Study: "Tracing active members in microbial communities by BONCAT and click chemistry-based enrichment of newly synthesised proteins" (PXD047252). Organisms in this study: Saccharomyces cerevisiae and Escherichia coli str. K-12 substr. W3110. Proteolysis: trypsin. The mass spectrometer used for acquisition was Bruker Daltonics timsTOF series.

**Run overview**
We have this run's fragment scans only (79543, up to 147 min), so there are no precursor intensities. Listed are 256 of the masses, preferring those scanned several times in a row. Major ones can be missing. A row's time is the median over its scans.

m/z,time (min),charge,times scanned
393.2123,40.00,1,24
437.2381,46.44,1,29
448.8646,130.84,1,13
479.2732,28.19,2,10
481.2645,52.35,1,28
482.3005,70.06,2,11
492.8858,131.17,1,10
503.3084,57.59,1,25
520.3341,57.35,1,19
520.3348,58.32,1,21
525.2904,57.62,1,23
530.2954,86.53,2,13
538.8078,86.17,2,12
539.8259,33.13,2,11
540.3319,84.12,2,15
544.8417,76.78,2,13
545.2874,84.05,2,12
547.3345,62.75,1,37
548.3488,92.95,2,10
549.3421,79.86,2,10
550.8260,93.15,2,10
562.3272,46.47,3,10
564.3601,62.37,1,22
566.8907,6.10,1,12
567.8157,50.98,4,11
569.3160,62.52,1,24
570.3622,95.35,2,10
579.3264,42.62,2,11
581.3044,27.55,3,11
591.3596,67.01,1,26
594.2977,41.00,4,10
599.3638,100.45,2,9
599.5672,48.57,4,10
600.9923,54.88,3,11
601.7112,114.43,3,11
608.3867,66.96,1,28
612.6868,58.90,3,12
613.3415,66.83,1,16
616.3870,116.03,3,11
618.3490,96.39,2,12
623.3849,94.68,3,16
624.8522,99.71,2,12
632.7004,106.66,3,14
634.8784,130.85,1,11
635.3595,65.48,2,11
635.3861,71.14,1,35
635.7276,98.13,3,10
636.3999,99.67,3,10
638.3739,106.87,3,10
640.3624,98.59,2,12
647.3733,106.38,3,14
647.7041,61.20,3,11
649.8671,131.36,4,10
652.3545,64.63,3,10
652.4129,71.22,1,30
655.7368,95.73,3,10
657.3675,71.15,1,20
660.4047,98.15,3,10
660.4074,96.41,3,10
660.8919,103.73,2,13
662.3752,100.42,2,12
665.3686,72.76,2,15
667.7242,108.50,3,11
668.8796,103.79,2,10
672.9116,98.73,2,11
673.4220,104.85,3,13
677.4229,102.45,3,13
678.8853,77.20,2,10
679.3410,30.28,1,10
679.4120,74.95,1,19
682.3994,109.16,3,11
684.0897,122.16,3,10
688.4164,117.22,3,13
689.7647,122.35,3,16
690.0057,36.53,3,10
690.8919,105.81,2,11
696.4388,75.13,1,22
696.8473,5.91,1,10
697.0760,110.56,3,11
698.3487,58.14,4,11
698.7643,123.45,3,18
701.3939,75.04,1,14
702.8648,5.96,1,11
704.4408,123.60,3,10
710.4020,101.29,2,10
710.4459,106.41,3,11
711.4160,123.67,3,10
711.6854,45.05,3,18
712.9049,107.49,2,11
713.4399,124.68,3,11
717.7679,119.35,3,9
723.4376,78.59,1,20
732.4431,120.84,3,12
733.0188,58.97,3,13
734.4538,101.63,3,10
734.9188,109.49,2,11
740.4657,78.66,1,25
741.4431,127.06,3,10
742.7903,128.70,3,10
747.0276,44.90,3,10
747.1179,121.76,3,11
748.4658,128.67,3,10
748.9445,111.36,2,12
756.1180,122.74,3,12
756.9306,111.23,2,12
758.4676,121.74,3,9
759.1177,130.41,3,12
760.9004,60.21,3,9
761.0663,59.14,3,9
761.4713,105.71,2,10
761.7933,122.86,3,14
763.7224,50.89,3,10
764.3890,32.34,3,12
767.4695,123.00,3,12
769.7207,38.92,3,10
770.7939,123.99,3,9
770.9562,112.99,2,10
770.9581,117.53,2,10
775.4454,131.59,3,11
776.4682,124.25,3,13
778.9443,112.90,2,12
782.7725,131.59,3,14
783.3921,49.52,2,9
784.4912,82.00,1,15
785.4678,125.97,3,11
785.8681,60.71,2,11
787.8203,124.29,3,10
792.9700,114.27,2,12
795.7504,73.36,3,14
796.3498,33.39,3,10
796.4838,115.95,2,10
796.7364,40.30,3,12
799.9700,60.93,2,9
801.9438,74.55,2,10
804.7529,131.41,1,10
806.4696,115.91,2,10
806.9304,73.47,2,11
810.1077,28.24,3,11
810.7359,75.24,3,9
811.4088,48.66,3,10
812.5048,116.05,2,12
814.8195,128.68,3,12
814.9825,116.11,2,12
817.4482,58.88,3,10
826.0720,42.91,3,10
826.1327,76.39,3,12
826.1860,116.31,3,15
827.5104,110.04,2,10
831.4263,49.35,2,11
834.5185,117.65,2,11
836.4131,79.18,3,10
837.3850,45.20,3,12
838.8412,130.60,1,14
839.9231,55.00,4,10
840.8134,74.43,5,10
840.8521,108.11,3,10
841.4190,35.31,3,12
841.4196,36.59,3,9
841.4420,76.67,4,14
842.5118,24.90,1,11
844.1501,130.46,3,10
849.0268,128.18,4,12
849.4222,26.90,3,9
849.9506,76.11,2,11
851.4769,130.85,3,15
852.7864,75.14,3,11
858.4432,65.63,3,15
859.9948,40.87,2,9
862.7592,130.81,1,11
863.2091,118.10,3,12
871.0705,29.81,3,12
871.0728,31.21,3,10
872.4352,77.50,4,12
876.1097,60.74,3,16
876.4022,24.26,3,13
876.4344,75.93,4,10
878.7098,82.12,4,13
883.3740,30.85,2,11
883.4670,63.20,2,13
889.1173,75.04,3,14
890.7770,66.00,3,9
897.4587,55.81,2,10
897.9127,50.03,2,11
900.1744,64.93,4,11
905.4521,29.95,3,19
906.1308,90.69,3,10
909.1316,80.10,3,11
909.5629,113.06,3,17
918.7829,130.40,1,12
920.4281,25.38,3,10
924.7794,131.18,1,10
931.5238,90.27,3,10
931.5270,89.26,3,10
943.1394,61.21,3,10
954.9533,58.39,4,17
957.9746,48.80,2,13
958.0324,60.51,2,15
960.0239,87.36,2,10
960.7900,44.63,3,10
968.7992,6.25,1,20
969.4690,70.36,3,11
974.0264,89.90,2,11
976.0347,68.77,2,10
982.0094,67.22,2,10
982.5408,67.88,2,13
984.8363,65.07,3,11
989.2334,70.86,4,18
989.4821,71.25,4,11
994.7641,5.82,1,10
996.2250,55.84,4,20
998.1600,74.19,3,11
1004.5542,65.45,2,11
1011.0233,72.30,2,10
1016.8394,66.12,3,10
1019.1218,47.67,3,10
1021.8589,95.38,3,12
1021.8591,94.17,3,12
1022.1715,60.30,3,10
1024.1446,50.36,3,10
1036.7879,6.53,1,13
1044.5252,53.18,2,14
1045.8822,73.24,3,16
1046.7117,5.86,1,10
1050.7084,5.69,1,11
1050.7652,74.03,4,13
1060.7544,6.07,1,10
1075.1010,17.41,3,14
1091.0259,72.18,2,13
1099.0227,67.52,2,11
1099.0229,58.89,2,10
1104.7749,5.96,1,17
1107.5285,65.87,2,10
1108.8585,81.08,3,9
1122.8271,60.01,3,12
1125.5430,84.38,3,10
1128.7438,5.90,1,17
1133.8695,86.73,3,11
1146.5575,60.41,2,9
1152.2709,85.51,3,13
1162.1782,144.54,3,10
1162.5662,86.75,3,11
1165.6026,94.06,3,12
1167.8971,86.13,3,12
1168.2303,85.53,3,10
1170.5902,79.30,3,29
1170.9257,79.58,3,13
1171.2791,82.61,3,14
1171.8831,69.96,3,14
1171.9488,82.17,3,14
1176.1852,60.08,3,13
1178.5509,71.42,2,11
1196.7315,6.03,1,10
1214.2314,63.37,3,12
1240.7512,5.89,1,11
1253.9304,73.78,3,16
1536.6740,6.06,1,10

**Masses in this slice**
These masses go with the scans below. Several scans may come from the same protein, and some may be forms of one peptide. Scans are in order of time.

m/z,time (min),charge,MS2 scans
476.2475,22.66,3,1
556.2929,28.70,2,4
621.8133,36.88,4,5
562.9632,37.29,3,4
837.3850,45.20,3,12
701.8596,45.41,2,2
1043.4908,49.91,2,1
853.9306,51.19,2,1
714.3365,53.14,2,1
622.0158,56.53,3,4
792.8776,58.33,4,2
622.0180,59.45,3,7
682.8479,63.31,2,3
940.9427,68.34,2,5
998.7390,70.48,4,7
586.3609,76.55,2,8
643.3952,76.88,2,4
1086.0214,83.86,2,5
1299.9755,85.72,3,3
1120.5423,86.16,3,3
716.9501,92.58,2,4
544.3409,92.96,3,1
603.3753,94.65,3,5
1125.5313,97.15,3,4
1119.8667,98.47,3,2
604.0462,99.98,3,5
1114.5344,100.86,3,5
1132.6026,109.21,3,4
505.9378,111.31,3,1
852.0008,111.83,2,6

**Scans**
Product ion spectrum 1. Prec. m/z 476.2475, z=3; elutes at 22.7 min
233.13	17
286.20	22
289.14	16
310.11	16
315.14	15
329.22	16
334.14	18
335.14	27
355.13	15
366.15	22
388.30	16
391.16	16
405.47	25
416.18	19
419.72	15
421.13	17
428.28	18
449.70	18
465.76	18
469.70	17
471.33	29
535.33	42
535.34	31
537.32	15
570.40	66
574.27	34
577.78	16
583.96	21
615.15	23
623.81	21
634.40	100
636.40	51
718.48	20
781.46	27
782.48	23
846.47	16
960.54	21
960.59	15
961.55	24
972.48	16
Assignment: TTAENEFVM[Oxidation]LKK
Reliability: 0.90
Other possibilities: none
Protein: Keratin, type II cytoskeletal 5 (KRT5, P13647, Homo sapiens) (or a close relative), a common contaminant
Peak identities: [(634.40, "y5"), (570.40, "y5-CH4SO"), (535.33, "y4"), (471.33, "y4-CH4SO"), (781.46, "y6")]

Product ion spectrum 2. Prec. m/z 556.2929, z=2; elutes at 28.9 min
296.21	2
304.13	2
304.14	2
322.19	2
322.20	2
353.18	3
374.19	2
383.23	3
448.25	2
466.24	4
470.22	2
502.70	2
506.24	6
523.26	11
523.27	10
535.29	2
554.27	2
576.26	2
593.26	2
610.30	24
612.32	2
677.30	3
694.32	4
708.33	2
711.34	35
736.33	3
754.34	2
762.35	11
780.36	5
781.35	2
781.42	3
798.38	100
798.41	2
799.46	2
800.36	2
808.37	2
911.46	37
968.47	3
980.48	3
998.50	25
Assignment: ISISTSGGSFR
Reliability: 0.99
Other possibilities: none
Protein: Keratin, type II cytoskeletal 5 (KRT5, P13647, Homo sapiens) (or a close relative), a common contaminant
Peak identities: [(798.38, "y8"), (911.46, "y9"), (711.34, "y7"), (998.50, "y10"), (610.30, "y6"), (523.26, "y5"), (506.24, "y5-NH3"), (780.36, "y8-H2O"), (694.32, "y7-NH3"), (466.24, "y4"), (980.48, "y10-H2O"), (383.23, "b4-H2O"), (322.19, "y2"), (781.35, "y8-NH3")]

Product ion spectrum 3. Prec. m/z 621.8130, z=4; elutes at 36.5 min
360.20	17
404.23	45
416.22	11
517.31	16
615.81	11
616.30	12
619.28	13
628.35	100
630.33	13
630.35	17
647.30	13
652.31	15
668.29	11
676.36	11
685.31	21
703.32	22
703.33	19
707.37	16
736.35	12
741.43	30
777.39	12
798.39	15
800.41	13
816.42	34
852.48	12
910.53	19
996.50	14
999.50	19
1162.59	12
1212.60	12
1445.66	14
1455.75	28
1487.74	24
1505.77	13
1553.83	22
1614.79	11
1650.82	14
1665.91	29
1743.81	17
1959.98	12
Assignment: SKAEAESLYQSKYEELQ[Ammonia-loss]ITAGR
Reliability: 0.75
Other possibilities: something else, probability 0.25
Protein: Keratin, type II cytoskeletal 1 (KRT1, P04264, Homo sapiens) (or a close relative), a common contaminant, if the peptide is right
Peak identities: [(628.35, "y6"), (404.23, "y4"), (816.42, "b8"), (741.43, "y7"), (1487.74, "y13-H2O"), (685.31, "b7-H2O"), (703.33, "b7"), (999.50, "y9"), (1743.81, "b15"), (517.31, "y5"), (798.39, "b8-H2O"), (1650.82, "y14-H2O"), (1505.77, "y13"), (1162.59, "y10"), (616.30, "b6"), (852.48, "y8-H2O"), (1614.79, "b14"), (416.22, "b4")]

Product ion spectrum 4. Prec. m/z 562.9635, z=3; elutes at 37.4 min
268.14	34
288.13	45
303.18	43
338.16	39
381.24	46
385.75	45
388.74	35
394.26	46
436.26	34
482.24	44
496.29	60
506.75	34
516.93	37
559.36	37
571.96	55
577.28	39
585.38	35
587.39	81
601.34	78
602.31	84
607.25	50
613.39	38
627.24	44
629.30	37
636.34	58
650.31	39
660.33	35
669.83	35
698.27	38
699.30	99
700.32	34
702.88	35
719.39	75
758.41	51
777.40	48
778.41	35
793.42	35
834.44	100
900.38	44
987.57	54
Assignment: no peptide assigned

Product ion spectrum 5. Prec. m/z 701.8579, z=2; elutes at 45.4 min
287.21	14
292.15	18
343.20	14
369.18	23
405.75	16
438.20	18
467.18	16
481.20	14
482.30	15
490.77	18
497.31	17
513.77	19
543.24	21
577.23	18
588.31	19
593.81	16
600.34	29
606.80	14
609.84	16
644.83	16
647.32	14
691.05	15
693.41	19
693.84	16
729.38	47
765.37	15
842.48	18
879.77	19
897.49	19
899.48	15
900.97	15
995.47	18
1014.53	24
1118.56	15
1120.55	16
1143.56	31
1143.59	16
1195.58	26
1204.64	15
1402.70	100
Assignment: unidentified

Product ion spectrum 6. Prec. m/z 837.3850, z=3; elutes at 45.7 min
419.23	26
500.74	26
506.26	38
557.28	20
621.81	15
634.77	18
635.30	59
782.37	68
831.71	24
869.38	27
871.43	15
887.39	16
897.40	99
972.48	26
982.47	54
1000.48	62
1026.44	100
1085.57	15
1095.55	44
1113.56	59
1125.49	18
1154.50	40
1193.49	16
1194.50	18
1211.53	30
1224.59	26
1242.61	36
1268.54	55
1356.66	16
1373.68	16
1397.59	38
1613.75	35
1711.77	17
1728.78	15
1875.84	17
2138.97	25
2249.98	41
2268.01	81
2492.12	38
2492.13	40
Assignment: EIETYHNLLEGGQEDFESSGAGK
Reliability: 0.99
Other possibilities: none
Protein: Keratin, type I cytoskeletal 9 (KRT9, P35527, Homo sapiens) (or a close relative), a common contaminant
Peak identities: [(1026.44, "y10"), (897.40, "y9"), (2268.01, "y21"), (782.37, "y8"), (1000.48, "b8"), (1113.56, "b9"), (635.30, "y7"), (1268.54, "y13"), (982.47, "b8-H2O"), (1095.55, "b9-H2O"), (1154.50, "y11"), (1397.59, "y14"), (506.26, "y6"), (1242.61, "b10"), (1613.75, "b14"), (1211.53, "y12"), (869.38, "b7-H2O"), (1224.59, "b10-H2O"), (419.23, "y5"), (972.48, "a8"), (500.74, "b8^2"), (2138.97, "y20"), (831.71, "precursor-NH3^3"), (557.28, "b9^2"), (1194.50, "y12-NH3"), (634.77, "y13^2"), (1711.77, "b15-NH3"), (1875.84, "b16"), (887.39, "b7"), (1356.66, "b12"), (621.81, "b10^2"), (1085.57, "a9"), (1728.78, "b15")]

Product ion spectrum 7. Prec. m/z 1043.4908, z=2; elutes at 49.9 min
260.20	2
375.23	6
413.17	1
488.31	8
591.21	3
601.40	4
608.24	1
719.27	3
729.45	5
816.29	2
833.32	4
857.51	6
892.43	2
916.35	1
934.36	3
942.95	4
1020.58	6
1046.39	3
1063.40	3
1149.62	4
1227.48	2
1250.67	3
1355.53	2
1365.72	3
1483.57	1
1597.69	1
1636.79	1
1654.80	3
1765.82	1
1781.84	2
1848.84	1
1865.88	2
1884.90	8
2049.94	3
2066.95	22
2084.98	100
Assignment: SEM[Oxidation]EAQNQEYKMLLDIK
Reliability: 0.90
Other possibilities: none
Peak identities: [(488.31, "y4"), (375.23, "y3"), (601.40, "y5"), (934.36, "b8"), (1063.40, "b9"), (260.20, "y2"), (916.35, "b8-H2O")]

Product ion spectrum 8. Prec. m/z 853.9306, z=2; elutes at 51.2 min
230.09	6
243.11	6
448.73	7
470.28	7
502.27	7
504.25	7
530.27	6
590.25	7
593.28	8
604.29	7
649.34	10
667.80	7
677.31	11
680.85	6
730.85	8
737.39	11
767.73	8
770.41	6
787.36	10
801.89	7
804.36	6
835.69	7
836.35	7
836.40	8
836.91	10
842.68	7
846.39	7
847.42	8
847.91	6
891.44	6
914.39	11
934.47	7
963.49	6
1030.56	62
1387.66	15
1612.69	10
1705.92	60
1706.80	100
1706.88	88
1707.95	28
Assignment: no peptide assigned

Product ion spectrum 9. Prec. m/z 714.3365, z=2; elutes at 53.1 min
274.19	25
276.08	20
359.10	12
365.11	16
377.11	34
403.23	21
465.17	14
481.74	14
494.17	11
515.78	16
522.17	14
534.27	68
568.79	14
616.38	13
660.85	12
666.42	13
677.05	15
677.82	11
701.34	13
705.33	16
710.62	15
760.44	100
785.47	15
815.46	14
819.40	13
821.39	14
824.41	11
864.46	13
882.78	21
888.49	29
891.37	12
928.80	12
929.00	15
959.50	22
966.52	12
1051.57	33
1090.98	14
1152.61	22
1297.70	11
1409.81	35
Assignment: no peptide assigned

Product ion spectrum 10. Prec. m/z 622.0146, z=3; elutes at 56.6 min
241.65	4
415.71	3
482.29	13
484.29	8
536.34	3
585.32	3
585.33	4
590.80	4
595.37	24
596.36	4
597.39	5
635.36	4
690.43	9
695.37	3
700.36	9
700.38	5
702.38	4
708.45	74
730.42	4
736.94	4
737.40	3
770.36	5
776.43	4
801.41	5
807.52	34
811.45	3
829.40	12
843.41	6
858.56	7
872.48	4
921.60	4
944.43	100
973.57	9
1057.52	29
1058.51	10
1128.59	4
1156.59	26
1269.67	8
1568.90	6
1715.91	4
Assignment: ETRNEDIAARLIGHIR
Reliability: 0.60
Other possibilities: something else, probability 0.40
Protein: Type I restriction enzyme EcoKI endonuclease subunit (hsdR, P08956, Escherichia coli), if the peptide is right
Peak identities: [(708.45, "y6"), (1156.59, "b10"), (595.37, "y5"), (482.29, "y4"), (1269.67, "b11"), (241.65, "y4^2"), (730.42, "y13-H2O^2")]

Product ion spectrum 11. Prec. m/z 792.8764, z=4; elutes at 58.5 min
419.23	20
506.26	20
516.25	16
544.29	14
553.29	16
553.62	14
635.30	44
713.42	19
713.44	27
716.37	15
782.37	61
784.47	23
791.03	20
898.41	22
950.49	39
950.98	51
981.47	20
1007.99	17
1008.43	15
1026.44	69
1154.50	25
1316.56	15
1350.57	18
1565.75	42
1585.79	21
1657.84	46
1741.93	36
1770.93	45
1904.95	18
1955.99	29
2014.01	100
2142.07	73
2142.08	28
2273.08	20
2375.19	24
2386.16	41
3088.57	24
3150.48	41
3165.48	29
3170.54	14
Assignment: MRLEKEIETYHNLLEGGQEDFESSGAGK at M+1
Reliability: 0.45
Other possibilities: MRLEKEIETYHN[Deamidated]LLEGGQEDFESSGAGK, probability 0.30; MRLEKEIETYHNLLEGGQ[Deamidated]EDFESSGAGK, probability 0.05; something else, probability 0.20
Protein: Keratin, type I cytoskeletal 9 (KRT9, P35527, Homo sapiens) (or a close relative), a common contaminant, if the peptide is right
Peak identities for the first candidate: [(2014.01, "b17"), (2142.07, "b18"), (1026.44, "y10"), (782.37, "y8"), (1657.84, "b13"), (1770.93, "b14"), (635.30, "y7"), (2386.16, "b20"), (950.49, "b15^2"), (1154.50, "y11"), (419.23, "y5"), (506.26, "y6"), (553.29, "b13^3"), (1008.43, "y10-H2O")]

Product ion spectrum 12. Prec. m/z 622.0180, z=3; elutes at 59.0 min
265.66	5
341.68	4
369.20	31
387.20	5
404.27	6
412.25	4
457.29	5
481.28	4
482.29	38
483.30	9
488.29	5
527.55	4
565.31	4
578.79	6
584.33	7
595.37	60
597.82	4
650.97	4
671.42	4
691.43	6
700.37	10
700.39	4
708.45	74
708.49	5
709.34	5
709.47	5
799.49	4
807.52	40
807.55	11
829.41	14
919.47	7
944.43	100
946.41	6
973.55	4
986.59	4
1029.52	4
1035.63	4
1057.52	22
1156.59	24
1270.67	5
Assignment: ETRNEDIAARLIGHIR
Reliability: 0.75
Other possibilities: something else, probability 0.25
Protein: Type I restriction enzyme EcoKI endonuclease subunit (hsdR, P08956, Escherichia coli), if the peptide is right
Peak identities: [(708.45, "y6"), (595.37, "y5"), (482.29, "y4"), (1156.59, "b10"), (691.43, "y6-NH3"), (578.79, "b10^2"), (387.20, "b3")]

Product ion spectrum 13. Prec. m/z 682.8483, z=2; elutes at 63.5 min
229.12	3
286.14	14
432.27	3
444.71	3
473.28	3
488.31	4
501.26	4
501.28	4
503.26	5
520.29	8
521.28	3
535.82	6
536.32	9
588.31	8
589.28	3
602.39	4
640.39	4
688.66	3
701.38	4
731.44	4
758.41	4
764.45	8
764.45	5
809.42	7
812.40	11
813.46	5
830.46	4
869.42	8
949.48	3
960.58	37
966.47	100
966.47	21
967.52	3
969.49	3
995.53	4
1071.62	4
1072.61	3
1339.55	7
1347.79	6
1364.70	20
Assignment: LDGIPGQMNAVHI
Reliability: 0.60
Other possibilities: something else, probability 0.40
Protein: Lipoprotein (Z4201, A0A0H3JGM6, Escherichia coli), if the peptide is right
Peak identities: [(966.47, "y9"), (1364.70, "precursor"), (286.14, "b3"), (812.40, "b8"), (869.42, "y8"), (229.12, "b2")]

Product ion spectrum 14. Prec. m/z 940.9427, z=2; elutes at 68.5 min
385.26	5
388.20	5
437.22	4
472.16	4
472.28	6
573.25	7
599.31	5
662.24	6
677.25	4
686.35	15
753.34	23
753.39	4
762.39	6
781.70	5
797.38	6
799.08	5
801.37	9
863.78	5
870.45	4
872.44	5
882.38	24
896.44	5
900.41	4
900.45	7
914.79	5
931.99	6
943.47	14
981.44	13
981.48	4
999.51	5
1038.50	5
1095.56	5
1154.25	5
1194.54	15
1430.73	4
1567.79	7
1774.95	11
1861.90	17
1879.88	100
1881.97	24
Assignment: EGRTLEDELEVTEGM[Oxidation]R at M+1
Reliability: 0.60
Other possibilities: something else, probability 0.40
Protein: Heat shock protein 60, mitochondrial (HSP60, P19882, Saccharomyces cerevisiae), if the peptide is right
Peak identities: [(1879.88, "precursor"), (686.35, "b6"), (1194.54, "y10"), (801.37, "b7")]

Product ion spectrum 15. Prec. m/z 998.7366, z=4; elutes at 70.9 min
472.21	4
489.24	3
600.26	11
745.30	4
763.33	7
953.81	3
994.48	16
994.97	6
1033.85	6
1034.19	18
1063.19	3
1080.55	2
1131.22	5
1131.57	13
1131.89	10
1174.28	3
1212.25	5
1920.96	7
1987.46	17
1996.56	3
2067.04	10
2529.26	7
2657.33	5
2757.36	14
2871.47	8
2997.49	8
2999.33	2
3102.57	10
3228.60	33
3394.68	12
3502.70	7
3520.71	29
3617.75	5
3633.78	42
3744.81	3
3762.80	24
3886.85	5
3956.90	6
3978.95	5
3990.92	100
Assignment: DIENQYETQITQIEHEVSSSGQEVQSSAKEVTQLR at M+1
Reliability: 0.55
Other possibilities: something else, probability 0.45
Protein: Keratin, type I cytoskeletal 9 (KRT9, P35527, Homo sapiens) (or a close relative), a common contaminant, if the peptide is right
Peak identities: [(3990.92, "precursor"), (3633.78, "y32"), (3228.60, "y29"), (3762.80, "y33"), (1034.19, "y28^3 13C"), (2757.36, "y25"), (600.26, "b5"), (3502.70, "y31-NH3"), (763.33, "b6"), (1920.96, "y18"), (1033.85, "y28^3"), (1131.22, "y30^3"), (472.21, "b4"), (3744.81, "y33-H2O")]

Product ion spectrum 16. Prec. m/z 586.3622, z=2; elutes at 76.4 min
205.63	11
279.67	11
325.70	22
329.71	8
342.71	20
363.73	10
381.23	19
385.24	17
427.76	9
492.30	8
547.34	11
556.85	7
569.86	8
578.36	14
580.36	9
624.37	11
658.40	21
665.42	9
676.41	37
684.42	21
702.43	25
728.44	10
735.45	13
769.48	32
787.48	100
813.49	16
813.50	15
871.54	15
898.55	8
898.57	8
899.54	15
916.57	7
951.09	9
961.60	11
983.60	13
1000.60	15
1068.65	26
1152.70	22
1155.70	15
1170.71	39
Assignment: no peptide assigned

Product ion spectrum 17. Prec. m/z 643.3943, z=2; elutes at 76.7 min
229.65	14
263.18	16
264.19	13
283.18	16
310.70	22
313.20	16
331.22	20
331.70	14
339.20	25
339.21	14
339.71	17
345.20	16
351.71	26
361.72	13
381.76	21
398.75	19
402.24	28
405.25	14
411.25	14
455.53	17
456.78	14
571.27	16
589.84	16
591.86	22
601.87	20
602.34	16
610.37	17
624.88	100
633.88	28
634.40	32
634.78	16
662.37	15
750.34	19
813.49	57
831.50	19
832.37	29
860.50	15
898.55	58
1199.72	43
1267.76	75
Assignment: unassigned

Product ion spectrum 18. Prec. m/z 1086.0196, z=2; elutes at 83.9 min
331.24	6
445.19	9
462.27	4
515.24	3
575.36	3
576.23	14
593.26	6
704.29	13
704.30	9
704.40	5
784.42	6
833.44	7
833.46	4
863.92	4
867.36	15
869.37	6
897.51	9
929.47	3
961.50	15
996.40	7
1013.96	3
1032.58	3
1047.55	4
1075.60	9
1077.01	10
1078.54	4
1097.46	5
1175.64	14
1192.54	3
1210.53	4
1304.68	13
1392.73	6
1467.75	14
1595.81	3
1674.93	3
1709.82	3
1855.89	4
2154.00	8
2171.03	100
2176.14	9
Assignment: SDLEMQYETLQEELMALK
Reliability: 0.99
Other possibilities: none
Protein: Keratin, type I cytoskeletal 9 (KRT9, P35527, Homo sapiens) (or a close relative), a common contaminant
Peak identities: [(2171.03, "precursor"), (961.50, "y8"), (867.36, "b7"), (1175.64, "y10"), (576.23, "b5"), (1467.75, "y12"), (1304.68, "y11"), (704.29, "b6"), (1077.01, "precursor-H2O^2"), (445.19, "b4"), (996.40, "b8"), (833.44, "y7"), (1097.46, "b9"), (704.40, "y6"), (863.92, "y14^2"), (1855.89, "y15"), (1210.53, "b10"), (462.27, "y4"), (1595.81, "y13"), (1192.54, "b10-H2O"), (575.36, "y5"), (1709.82, "y14-NH3")]

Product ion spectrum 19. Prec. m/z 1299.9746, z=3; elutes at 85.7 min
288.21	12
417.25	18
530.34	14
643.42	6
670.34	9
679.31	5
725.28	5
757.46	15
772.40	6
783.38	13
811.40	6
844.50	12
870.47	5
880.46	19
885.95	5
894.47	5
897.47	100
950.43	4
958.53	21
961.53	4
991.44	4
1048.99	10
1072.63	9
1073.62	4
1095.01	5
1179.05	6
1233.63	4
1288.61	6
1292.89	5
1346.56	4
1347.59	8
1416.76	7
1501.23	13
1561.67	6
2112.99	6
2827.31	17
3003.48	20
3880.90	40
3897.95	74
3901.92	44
Assignment: ILDVNDNIPYM[Oxidation]EQSSYTIEIQENTLNSNLLEIR
Reliability: 0.90
Other possibilities: none
Protein: Desmoglein-1 (DSG1, Q02413, Homo sapiens), a common contaminant
Peak identities: [(897.47, "b8"), (958.53, "y8"), (880.46, "b8-NH3"), (417.25, "y3"), (2827.31, "b24"), (757.46, "y6"), (530.34, "y4"), (1501.23, "y25^2"), (288.21, "y2"), (844.50, "y7"), (670.34, "b6"), (2112.99, "b18"), (643.42, "y5"), (772.40, "y13^2")]

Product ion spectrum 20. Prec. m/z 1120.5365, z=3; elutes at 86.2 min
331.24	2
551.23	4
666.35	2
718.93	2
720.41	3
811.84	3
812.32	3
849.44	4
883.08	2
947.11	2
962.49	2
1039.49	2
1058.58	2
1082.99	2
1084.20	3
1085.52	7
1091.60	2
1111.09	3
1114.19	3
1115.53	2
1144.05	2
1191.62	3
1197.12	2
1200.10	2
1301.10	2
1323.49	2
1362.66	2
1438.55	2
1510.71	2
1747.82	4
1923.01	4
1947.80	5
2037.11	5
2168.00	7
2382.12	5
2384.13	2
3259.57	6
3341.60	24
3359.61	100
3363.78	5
Assignment: QVLDNLTMEKSDLEMQYETLQEELM[Oxidation]ALK at M+1
Reliability: 0.35
Other possibilities: QVLDNLTMEKSDLEMQ[Deamidated]YETLQEELM[Oxidation]ALK, probability 0.05; QVLDN[Deamidated]LTMEKSDLEMQYETLQEELM[Oxidation]ALK, probability 0.05; something else, probability 0.55
Protein: Keratin, type I cytoskeletal 9 (KRT9, P35527, Homo sapiens) (or a close relative), a common contaminant, if the peptide is right
Peak identities for the first candidate: [(2168.00, "b18"), (2382.12, "b20"), (849.44, "y7"), (1747.82, "b15"), (1191.62, "y10"), (1114.19, "precursor-H2O^3"), (720.41, "y6"), (666.35, "b6-NH3"), (331.24, "y3")]

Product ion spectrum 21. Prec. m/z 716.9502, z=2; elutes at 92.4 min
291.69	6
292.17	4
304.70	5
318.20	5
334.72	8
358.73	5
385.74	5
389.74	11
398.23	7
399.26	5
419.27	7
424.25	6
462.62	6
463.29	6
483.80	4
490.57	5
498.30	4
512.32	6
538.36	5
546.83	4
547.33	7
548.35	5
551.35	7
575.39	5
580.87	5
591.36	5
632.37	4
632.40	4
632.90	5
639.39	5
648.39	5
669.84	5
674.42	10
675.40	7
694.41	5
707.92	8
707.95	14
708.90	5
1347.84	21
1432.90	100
Assignment: unknown

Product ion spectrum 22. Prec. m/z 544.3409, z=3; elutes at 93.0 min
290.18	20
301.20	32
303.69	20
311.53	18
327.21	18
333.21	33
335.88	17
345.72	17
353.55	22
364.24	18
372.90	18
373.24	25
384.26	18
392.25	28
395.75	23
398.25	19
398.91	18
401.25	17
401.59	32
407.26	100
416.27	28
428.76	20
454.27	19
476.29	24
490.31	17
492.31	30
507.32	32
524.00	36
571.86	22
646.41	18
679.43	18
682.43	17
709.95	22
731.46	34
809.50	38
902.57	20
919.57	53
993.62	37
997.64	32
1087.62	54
Assignment: unknown

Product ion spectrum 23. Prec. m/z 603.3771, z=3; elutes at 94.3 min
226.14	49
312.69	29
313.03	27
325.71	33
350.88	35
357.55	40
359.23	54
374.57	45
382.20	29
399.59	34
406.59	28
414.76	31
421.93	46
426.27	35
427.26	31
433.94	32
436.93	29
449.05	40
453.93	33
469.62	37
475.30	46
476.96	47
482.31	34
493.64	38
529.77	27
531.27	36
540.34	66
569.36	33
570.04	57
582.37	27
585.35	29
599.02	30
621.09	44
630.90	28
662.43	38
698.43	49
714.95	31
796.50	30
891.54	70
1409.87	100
Assignment: no reliable match

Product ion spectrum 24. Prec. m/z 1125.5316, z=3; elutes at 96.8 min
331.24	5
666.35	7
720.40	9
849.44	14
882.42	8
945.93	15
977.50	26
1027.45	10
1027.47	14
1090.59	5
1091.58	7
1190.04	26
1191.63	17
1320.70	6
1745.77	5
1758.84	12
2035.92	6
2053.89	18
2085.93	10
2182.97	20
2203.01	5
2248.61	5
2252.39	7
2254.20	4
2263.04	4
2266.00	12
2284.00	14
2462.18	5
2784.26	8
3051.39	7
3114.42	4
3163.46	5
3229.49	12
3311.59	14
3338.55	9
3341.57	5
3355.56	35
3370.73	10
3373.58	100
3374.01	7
Assignment: QVLDNLTMEKSDLEM[Oxidation]QYETLQEELM[Oxidation]ALK
Reliability: 0.85
Other possibilities: something else, probability 0.15
Protein: Keratin, type I cytoskeletal 9 (KRT9, P35527, Homo sapiens) (or a close relative), a common contaminant
Peak identities: [(977.50, "y8"), (1191.63, "y10"), (1027.47, "b9-NH3"), (849.44, "y7"), (1758.84, "y14"), (3229.49, "y27-NH3"), (720.40, "y6"), (882.42, "b15^2"), (2784.26, "b23"), (666.35, "b6-NH3"), (2462.18, "b21-CH4SO"), (1090.59, "y9"), (2203.01, "y18"), (331.24, "y3")]

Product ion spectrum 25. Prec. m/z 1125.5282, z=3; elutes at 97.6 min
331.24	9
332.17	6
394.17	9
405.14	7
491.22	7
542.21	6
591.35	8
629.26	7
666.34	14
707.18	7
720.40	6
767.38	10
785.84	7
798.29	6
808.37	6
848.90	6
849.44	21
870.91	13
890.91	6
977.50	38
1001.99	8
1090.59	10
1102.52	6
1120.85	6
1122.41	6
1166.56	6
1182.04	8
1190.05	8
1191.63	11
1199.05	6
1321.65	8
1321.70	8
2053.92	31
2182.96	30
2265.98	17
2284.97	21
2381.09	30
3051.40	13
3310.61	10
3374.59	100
The same precursor as scan 24. Recurring here: that scan's y3, y6, y7, y8, y9 and y10.
Assignment: QVLDNLTMEKSDLEM[Oxidation]QYETLQEELM[Oxidation]ALK
Reliability: 0.60
Other possibilities: QVLDNLTM[Oxidation]EKSDLEMQYETLQEELM[Oxidation]ALK, probability 0.30
Protein: Keratin, type I cytoskeletal 9 (KRT9, P35527, Homo sapiens) (or a close relative), a common contaminant
Peak identities for the first candidate: [(977.50, "y8"), (2381.09, "b20-NH3"), (849.44, "y7"), (666.34, "b6-NH3"), (870.91, "y14-H2O^2"), (1191.63, "y10"), (1090.59, "y9"), (767.38, "b7-NH3"), (331.24, "y3"), (591.35, "y5"), (720.40, "y6")]

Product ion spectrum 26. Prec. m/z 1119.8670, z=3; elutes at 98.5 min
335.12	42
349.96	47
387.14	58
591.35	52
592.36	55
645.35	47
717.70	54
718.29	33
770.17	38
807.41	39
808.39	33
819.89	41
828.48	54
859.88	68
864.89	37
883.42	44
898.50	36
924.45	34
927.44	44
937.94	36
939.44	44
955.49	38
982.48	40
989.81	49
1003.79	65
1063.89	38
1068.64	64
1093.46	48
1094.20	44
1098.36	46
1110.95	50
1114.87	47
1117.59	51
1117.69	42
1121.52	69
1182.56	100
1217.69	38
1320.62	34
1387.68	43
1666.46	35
Assignment: [Gln->pyro-Glu]-QVLDNLTM[Oxidation]EKSDLEMQYETLQEELM[Oxidation]ALK
Reliability: 0.50
Other possibilities: [Gln->pyro-Glu]-QVLDNLTM[Oxidation]EKSDLEM[Oxidation]QYETLQEELMALK, probability 0.05; something else, probability 0.45
Protein: Keratin, type I cytoskeletal 9 (KRT9, P35527, Homo sapiens) (or a close relative), a common contaminant, if the peptide is right
Peak identities for the first candidate: [(1182.56, "b20-NH3^2"), (591.35, "y5"), (927.44, "y15-H2O^2"), (864.89, "b15-H2O^2"), (937.94, "b16^2"), (808.39, "b14^2")]

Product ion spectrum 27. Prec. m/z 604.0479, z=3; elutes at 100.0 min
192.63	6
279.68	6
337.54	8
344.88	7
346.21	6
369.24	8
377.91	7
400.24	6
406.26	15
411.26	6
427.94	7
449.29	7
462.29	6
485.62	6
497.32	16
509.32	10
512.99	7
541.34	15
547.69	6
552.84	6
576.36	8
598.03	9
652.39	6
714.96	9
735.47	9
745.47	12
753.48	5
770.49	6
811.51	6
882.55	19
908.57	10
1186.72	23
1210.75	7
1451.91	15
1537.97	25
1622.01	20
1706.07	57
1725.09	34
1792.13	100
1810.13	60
Assignment: IPFALGAVLAVVALWLR at M+1
Reliability: 0.35
Other possibilities: something else, probability 0.65
Protein: Alpha-ketoglutarate permease (kgtP, P0AEX3, Escherichia coli), if the peptide is right
Peak identities: [(882.55, "b9"), (1451.91, "y14"), (598.03, "precursor-NH3^3"), (1210.75, "y11"), (652.39, "b7-H2O")]

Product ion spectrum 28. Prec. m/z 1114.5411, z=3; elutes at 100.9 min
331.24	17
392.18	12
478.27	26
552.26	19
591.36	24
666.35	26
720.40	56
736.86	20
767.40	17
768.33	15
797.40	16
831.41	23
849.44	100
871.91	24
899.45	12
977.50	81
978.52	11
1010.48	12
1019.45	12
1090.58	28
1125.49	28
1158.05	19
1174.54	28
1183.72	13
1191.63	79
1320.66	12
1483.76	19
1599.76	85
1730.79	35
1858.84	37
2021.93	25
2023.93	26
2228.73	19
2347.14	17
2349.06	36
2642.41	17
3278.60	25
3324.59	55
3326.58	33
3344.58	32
Against scan 24, the neutral mass is about 32.97 Da lighter. Recurring here: scan 24's y3, y6, y7, y8, y9 and y10.
Assignment: [Gln->pyro-Glu]-QVLDNLTMEKSDLEMQYETLQEELM[Oxidation]ALK
Reliability: 0.99
Other possibilities: none
Protein: Keratin, type I cytoskeletal 9 (KRT9, P35527, Homo sapiens) (or a close relative), a common contaminant
Peak identities: [(849.44, "y7"), (1599.76, "b14"), (977.50, "y8"), (1191.63, "y10"), (720.40, "y6"), (1858.84, "b16"), (1730.79, "b15"), (1090.58, "y9"), (1174.54, "b20-NH3^2"), (666.35, "b6"), (478.27, "y4"), (2021.93, "b17"), (871.91, "y14^2"), (591.36, "y5"), (1483.76, "y12"), (1158.05, "y19^2"), (331.24, "y3"), (767.40, "b7"), (797.40, "y13-H2O^2"), (1320.66, "y11")]

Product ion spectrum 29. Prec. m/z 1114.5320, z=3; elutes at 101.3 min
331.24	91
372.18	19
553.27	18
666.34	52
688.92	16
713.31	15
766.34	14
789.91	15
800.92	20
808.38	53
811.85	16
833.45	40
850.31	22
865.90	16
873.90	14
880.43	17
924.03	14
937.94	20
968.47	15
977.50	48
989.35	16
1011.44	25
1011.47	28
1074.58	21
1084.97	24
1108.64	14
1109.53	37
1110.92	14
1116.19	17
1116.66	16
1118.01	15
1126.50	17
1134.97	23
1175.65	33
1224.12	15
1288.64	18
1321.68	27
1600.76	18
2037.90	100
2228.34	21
Assignment: [Gln->pyro-Glu]-QVLDNLTMEKSDLEM[Oxidation]QYETLQEELMALK
Reliability: 0.45
Other possibilities: [Gln->pyro-Glu]-QVLDNLTM[Oxidation]EKSDLEMQYETLQEELMALK, probability 0.45
Protein: Keratin, type I cytoskeletal 9 (KRT9, P35527, Homo sapiens) (or a close relative), a common contaminant
Peak identities for the first candidate: [(2037.90, "b17"), (331.24, "y3"), (666.34, "b6"), (833.45, "y7"), (1175.65, "y10"), (1074.58, "y9"), (937.94, "b16^2"), (372.18, "int(EEL)"), (553.27, "b5"), (880.43, "b8-H2O"), (789.91, "y13-NH3^2"), (873.90, "b15^2")]

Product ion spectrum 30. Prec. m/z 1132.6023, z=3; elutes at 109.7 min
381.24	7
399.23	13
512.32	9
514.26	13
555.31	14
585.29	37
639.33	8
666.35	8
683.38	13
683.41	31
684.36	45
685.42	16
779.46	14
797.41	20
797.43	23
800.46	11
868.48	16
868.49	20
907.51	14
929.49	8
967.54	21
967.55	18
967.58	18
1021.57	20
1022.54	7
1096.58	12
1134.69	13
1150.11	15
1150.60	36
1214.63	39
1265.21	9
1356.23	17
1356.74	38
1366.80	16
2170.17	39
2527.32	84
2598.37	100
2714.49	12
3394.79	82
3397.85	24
Assignment: QVM[Oxidation]TLSGQGYTATALTLRDARLALTEDLNTR
Reliability: 0.50
Other possibilities: something else, probability 0.50
Peak identities: [(1021.57, "y18^2"), (929.49, "y16^2")]

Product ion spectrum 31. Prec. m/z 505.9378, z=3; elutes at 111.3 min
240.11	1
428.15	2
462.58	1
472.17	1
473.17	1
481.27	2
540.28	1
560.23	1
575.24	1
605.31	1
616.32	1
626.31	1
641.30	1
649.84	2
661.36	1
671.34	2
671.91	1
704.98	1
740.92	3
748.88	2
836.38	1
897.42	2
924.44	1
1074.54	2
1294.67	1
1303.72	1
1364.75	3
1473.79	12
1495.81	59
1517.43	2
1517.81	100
Assignment: HLVSNGFKELSER
Reliability: 0.45
Other possibilities: something else, probability 0.55
Protein: Aspartyl aminopeptidase 4 (APE4, P38821, Saccharomyces cerevisiae), if the peptide is right
Peak identities: [(671.34, "b12^2"), (540.28, "y9^2")]

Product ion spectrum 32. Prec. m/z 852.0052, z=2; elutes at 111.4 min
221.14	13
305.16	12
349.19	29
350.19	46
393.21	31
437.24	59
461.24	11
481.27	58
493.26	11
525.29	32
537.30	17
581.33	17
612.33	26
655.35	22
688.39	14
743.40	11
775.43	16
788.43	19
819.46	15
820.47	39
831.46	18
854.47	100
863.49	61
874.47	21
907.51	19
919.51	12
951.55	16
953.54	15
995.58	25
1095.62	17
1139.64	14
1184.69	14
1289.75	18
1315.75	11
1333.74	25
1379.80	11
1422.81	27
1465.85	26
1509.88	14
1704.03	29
Assignment: no reliable match

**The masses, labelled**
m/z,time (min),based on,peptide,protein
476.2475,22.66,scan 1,TTAENEFVM[Oxidation]LKK,"KRT5 of Homo sapiens (or a close relative), a contaminant"
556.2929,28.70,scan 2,ISISTSGGSFR,"KRT5 of Homo sapiens (or a close relative), a contaminant"
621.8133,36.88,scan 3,SKAEAESLYQSKYEELQ[Ammonia-loss]ITAGR (uncertain),"KRT1 of Homo sapiens (or a close relative), a contaminant, if the peptide is right"
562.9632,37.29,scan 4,not assigned,-
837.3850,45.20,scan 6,EIETYHNLLEGGQEDFESSGAGK,"KRT9 of Homo sapiens (or a close relative), a contaminant"
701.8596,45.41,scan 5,not assigned,-
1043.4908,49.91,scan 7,SEM[Oxidation]EAQNQEYKMLLDIK,-
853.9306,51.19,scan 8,not assigned,-
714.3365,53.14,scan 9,not assigned,-
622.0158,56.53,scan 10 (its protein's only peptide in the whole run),ETRNEDIAARLIGHIR (uncertain),"hsdR, if the peptide is right (rests on one peptide)"
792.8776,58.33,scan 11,MRLEKEIETYHNLLEGGQEDFESSGAGK at M+1 (only a guess),"KRT9 of Homo sapiens (or a close relative), a contaminant, if the peptide is right"
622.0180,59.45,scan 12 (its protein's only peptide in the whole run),ETRNEDIAARLIGHIR (uncertain),"hsdR, if the peptide is right (rests on one peptide)"
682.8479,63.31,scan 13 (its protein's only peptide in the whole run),LDGIPGQMNAVHI (uncertain),"Lipoprotein (A0A0H3JGM6), if the peptide is right (rests on one peptide)"
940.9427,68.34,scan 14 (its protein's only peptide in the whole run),EGRTLEDELEVTEGM[Oxidation]R at M+1 (uncertain),"HSP60, if the peptide is right (rests on one peptide)"
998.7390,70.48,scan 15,DIENQYETQITQIEHEVSSSGQEVQSSAKEVTQLR at M+1 (uncertain),"KRT9 of Homo sapiens (or a close relative), a contaminant, if the peptide is right"
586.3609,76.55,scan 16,not assigned,-
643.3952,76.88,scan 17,not assigned,-
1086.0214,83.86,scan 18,SDLEMQYETLQEELMALK,"KRT9 of Homo sapiens (or a close relative), a contaminant"
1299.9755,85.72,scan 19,ILDVNDNIPYM[Oxidation]EQSSYTIEIQENTLNSNLLEIR,"DSG1 of Homo sapiens, a contaminant"
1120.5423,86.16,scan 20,QVLDNLTMEKSDLEMQYETLQEELM[Oxidation]ALK at M+1 (only a guess),"KRT9 of Homo sapiens (or a close relative), a contaminant, if the peptide is right"
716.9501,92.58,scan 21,not assigned,-
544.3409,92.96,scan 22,not assigned,-
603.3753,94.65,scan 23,not assigned,-
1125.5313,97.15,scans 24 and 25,QVLDNLTMEKSDLEM[Oxidation]QYETLQEELM[Oxidation]ALK,"KRT9 of Homo sapiens (or a close relative), a contaminant"
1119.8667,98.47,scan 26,[Gln->pyro-Glu]-QVLDNLTM[Oxidation]EKSDLEMQYETLQEELM[Oxidation]ALK (only a guess),"KRT9 of Homo sapiens (or a close relative), a contaminant, if the peptide is right"
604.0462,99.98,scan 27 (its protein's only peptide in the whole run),IPFALGAVLAVVALWLR at M+1 (only a guess),"kgtP, if the peptide is right (rests on one peptide)"
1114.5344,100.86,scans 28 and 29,[Gln->pyro-Glu]-QVLDNLTMEKSDLEMQYETLQEELM[Oxidation]ALK,"KRT9 of Homo sapiens (or a close relative), a contaminant"
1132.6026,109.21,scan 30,QVM[Oxidation]TLSGQGYTATALTLRDARLALTEDLNTR (uncertain),-
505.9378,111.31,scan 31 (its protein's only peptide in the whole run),HLVSNGFKELSER (only a guess),"APE4, if the peptide is right (rests on one peptide)"
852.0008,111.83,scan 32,not assigned,-

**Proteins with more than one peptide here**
- Scans 1 and 2: 2 peptides of Keratin, type II cytoskeletal 5 (KRT5, P13647, Homo sapiens), a common contaminant. These scans cover residues 74-84 and 266-277 of its 590 residues.
- Scans 6, 18, 24, 25, 28 and 29: 3 peptides of Keratin, type I cytoskeletal 9 (KRT9, P35527, Homo sapiens), a common contaminant. These scans cover residues 262-289 and 450-472 of its 623 residues. Scans 11, 15, 20 and 26 may belong here too.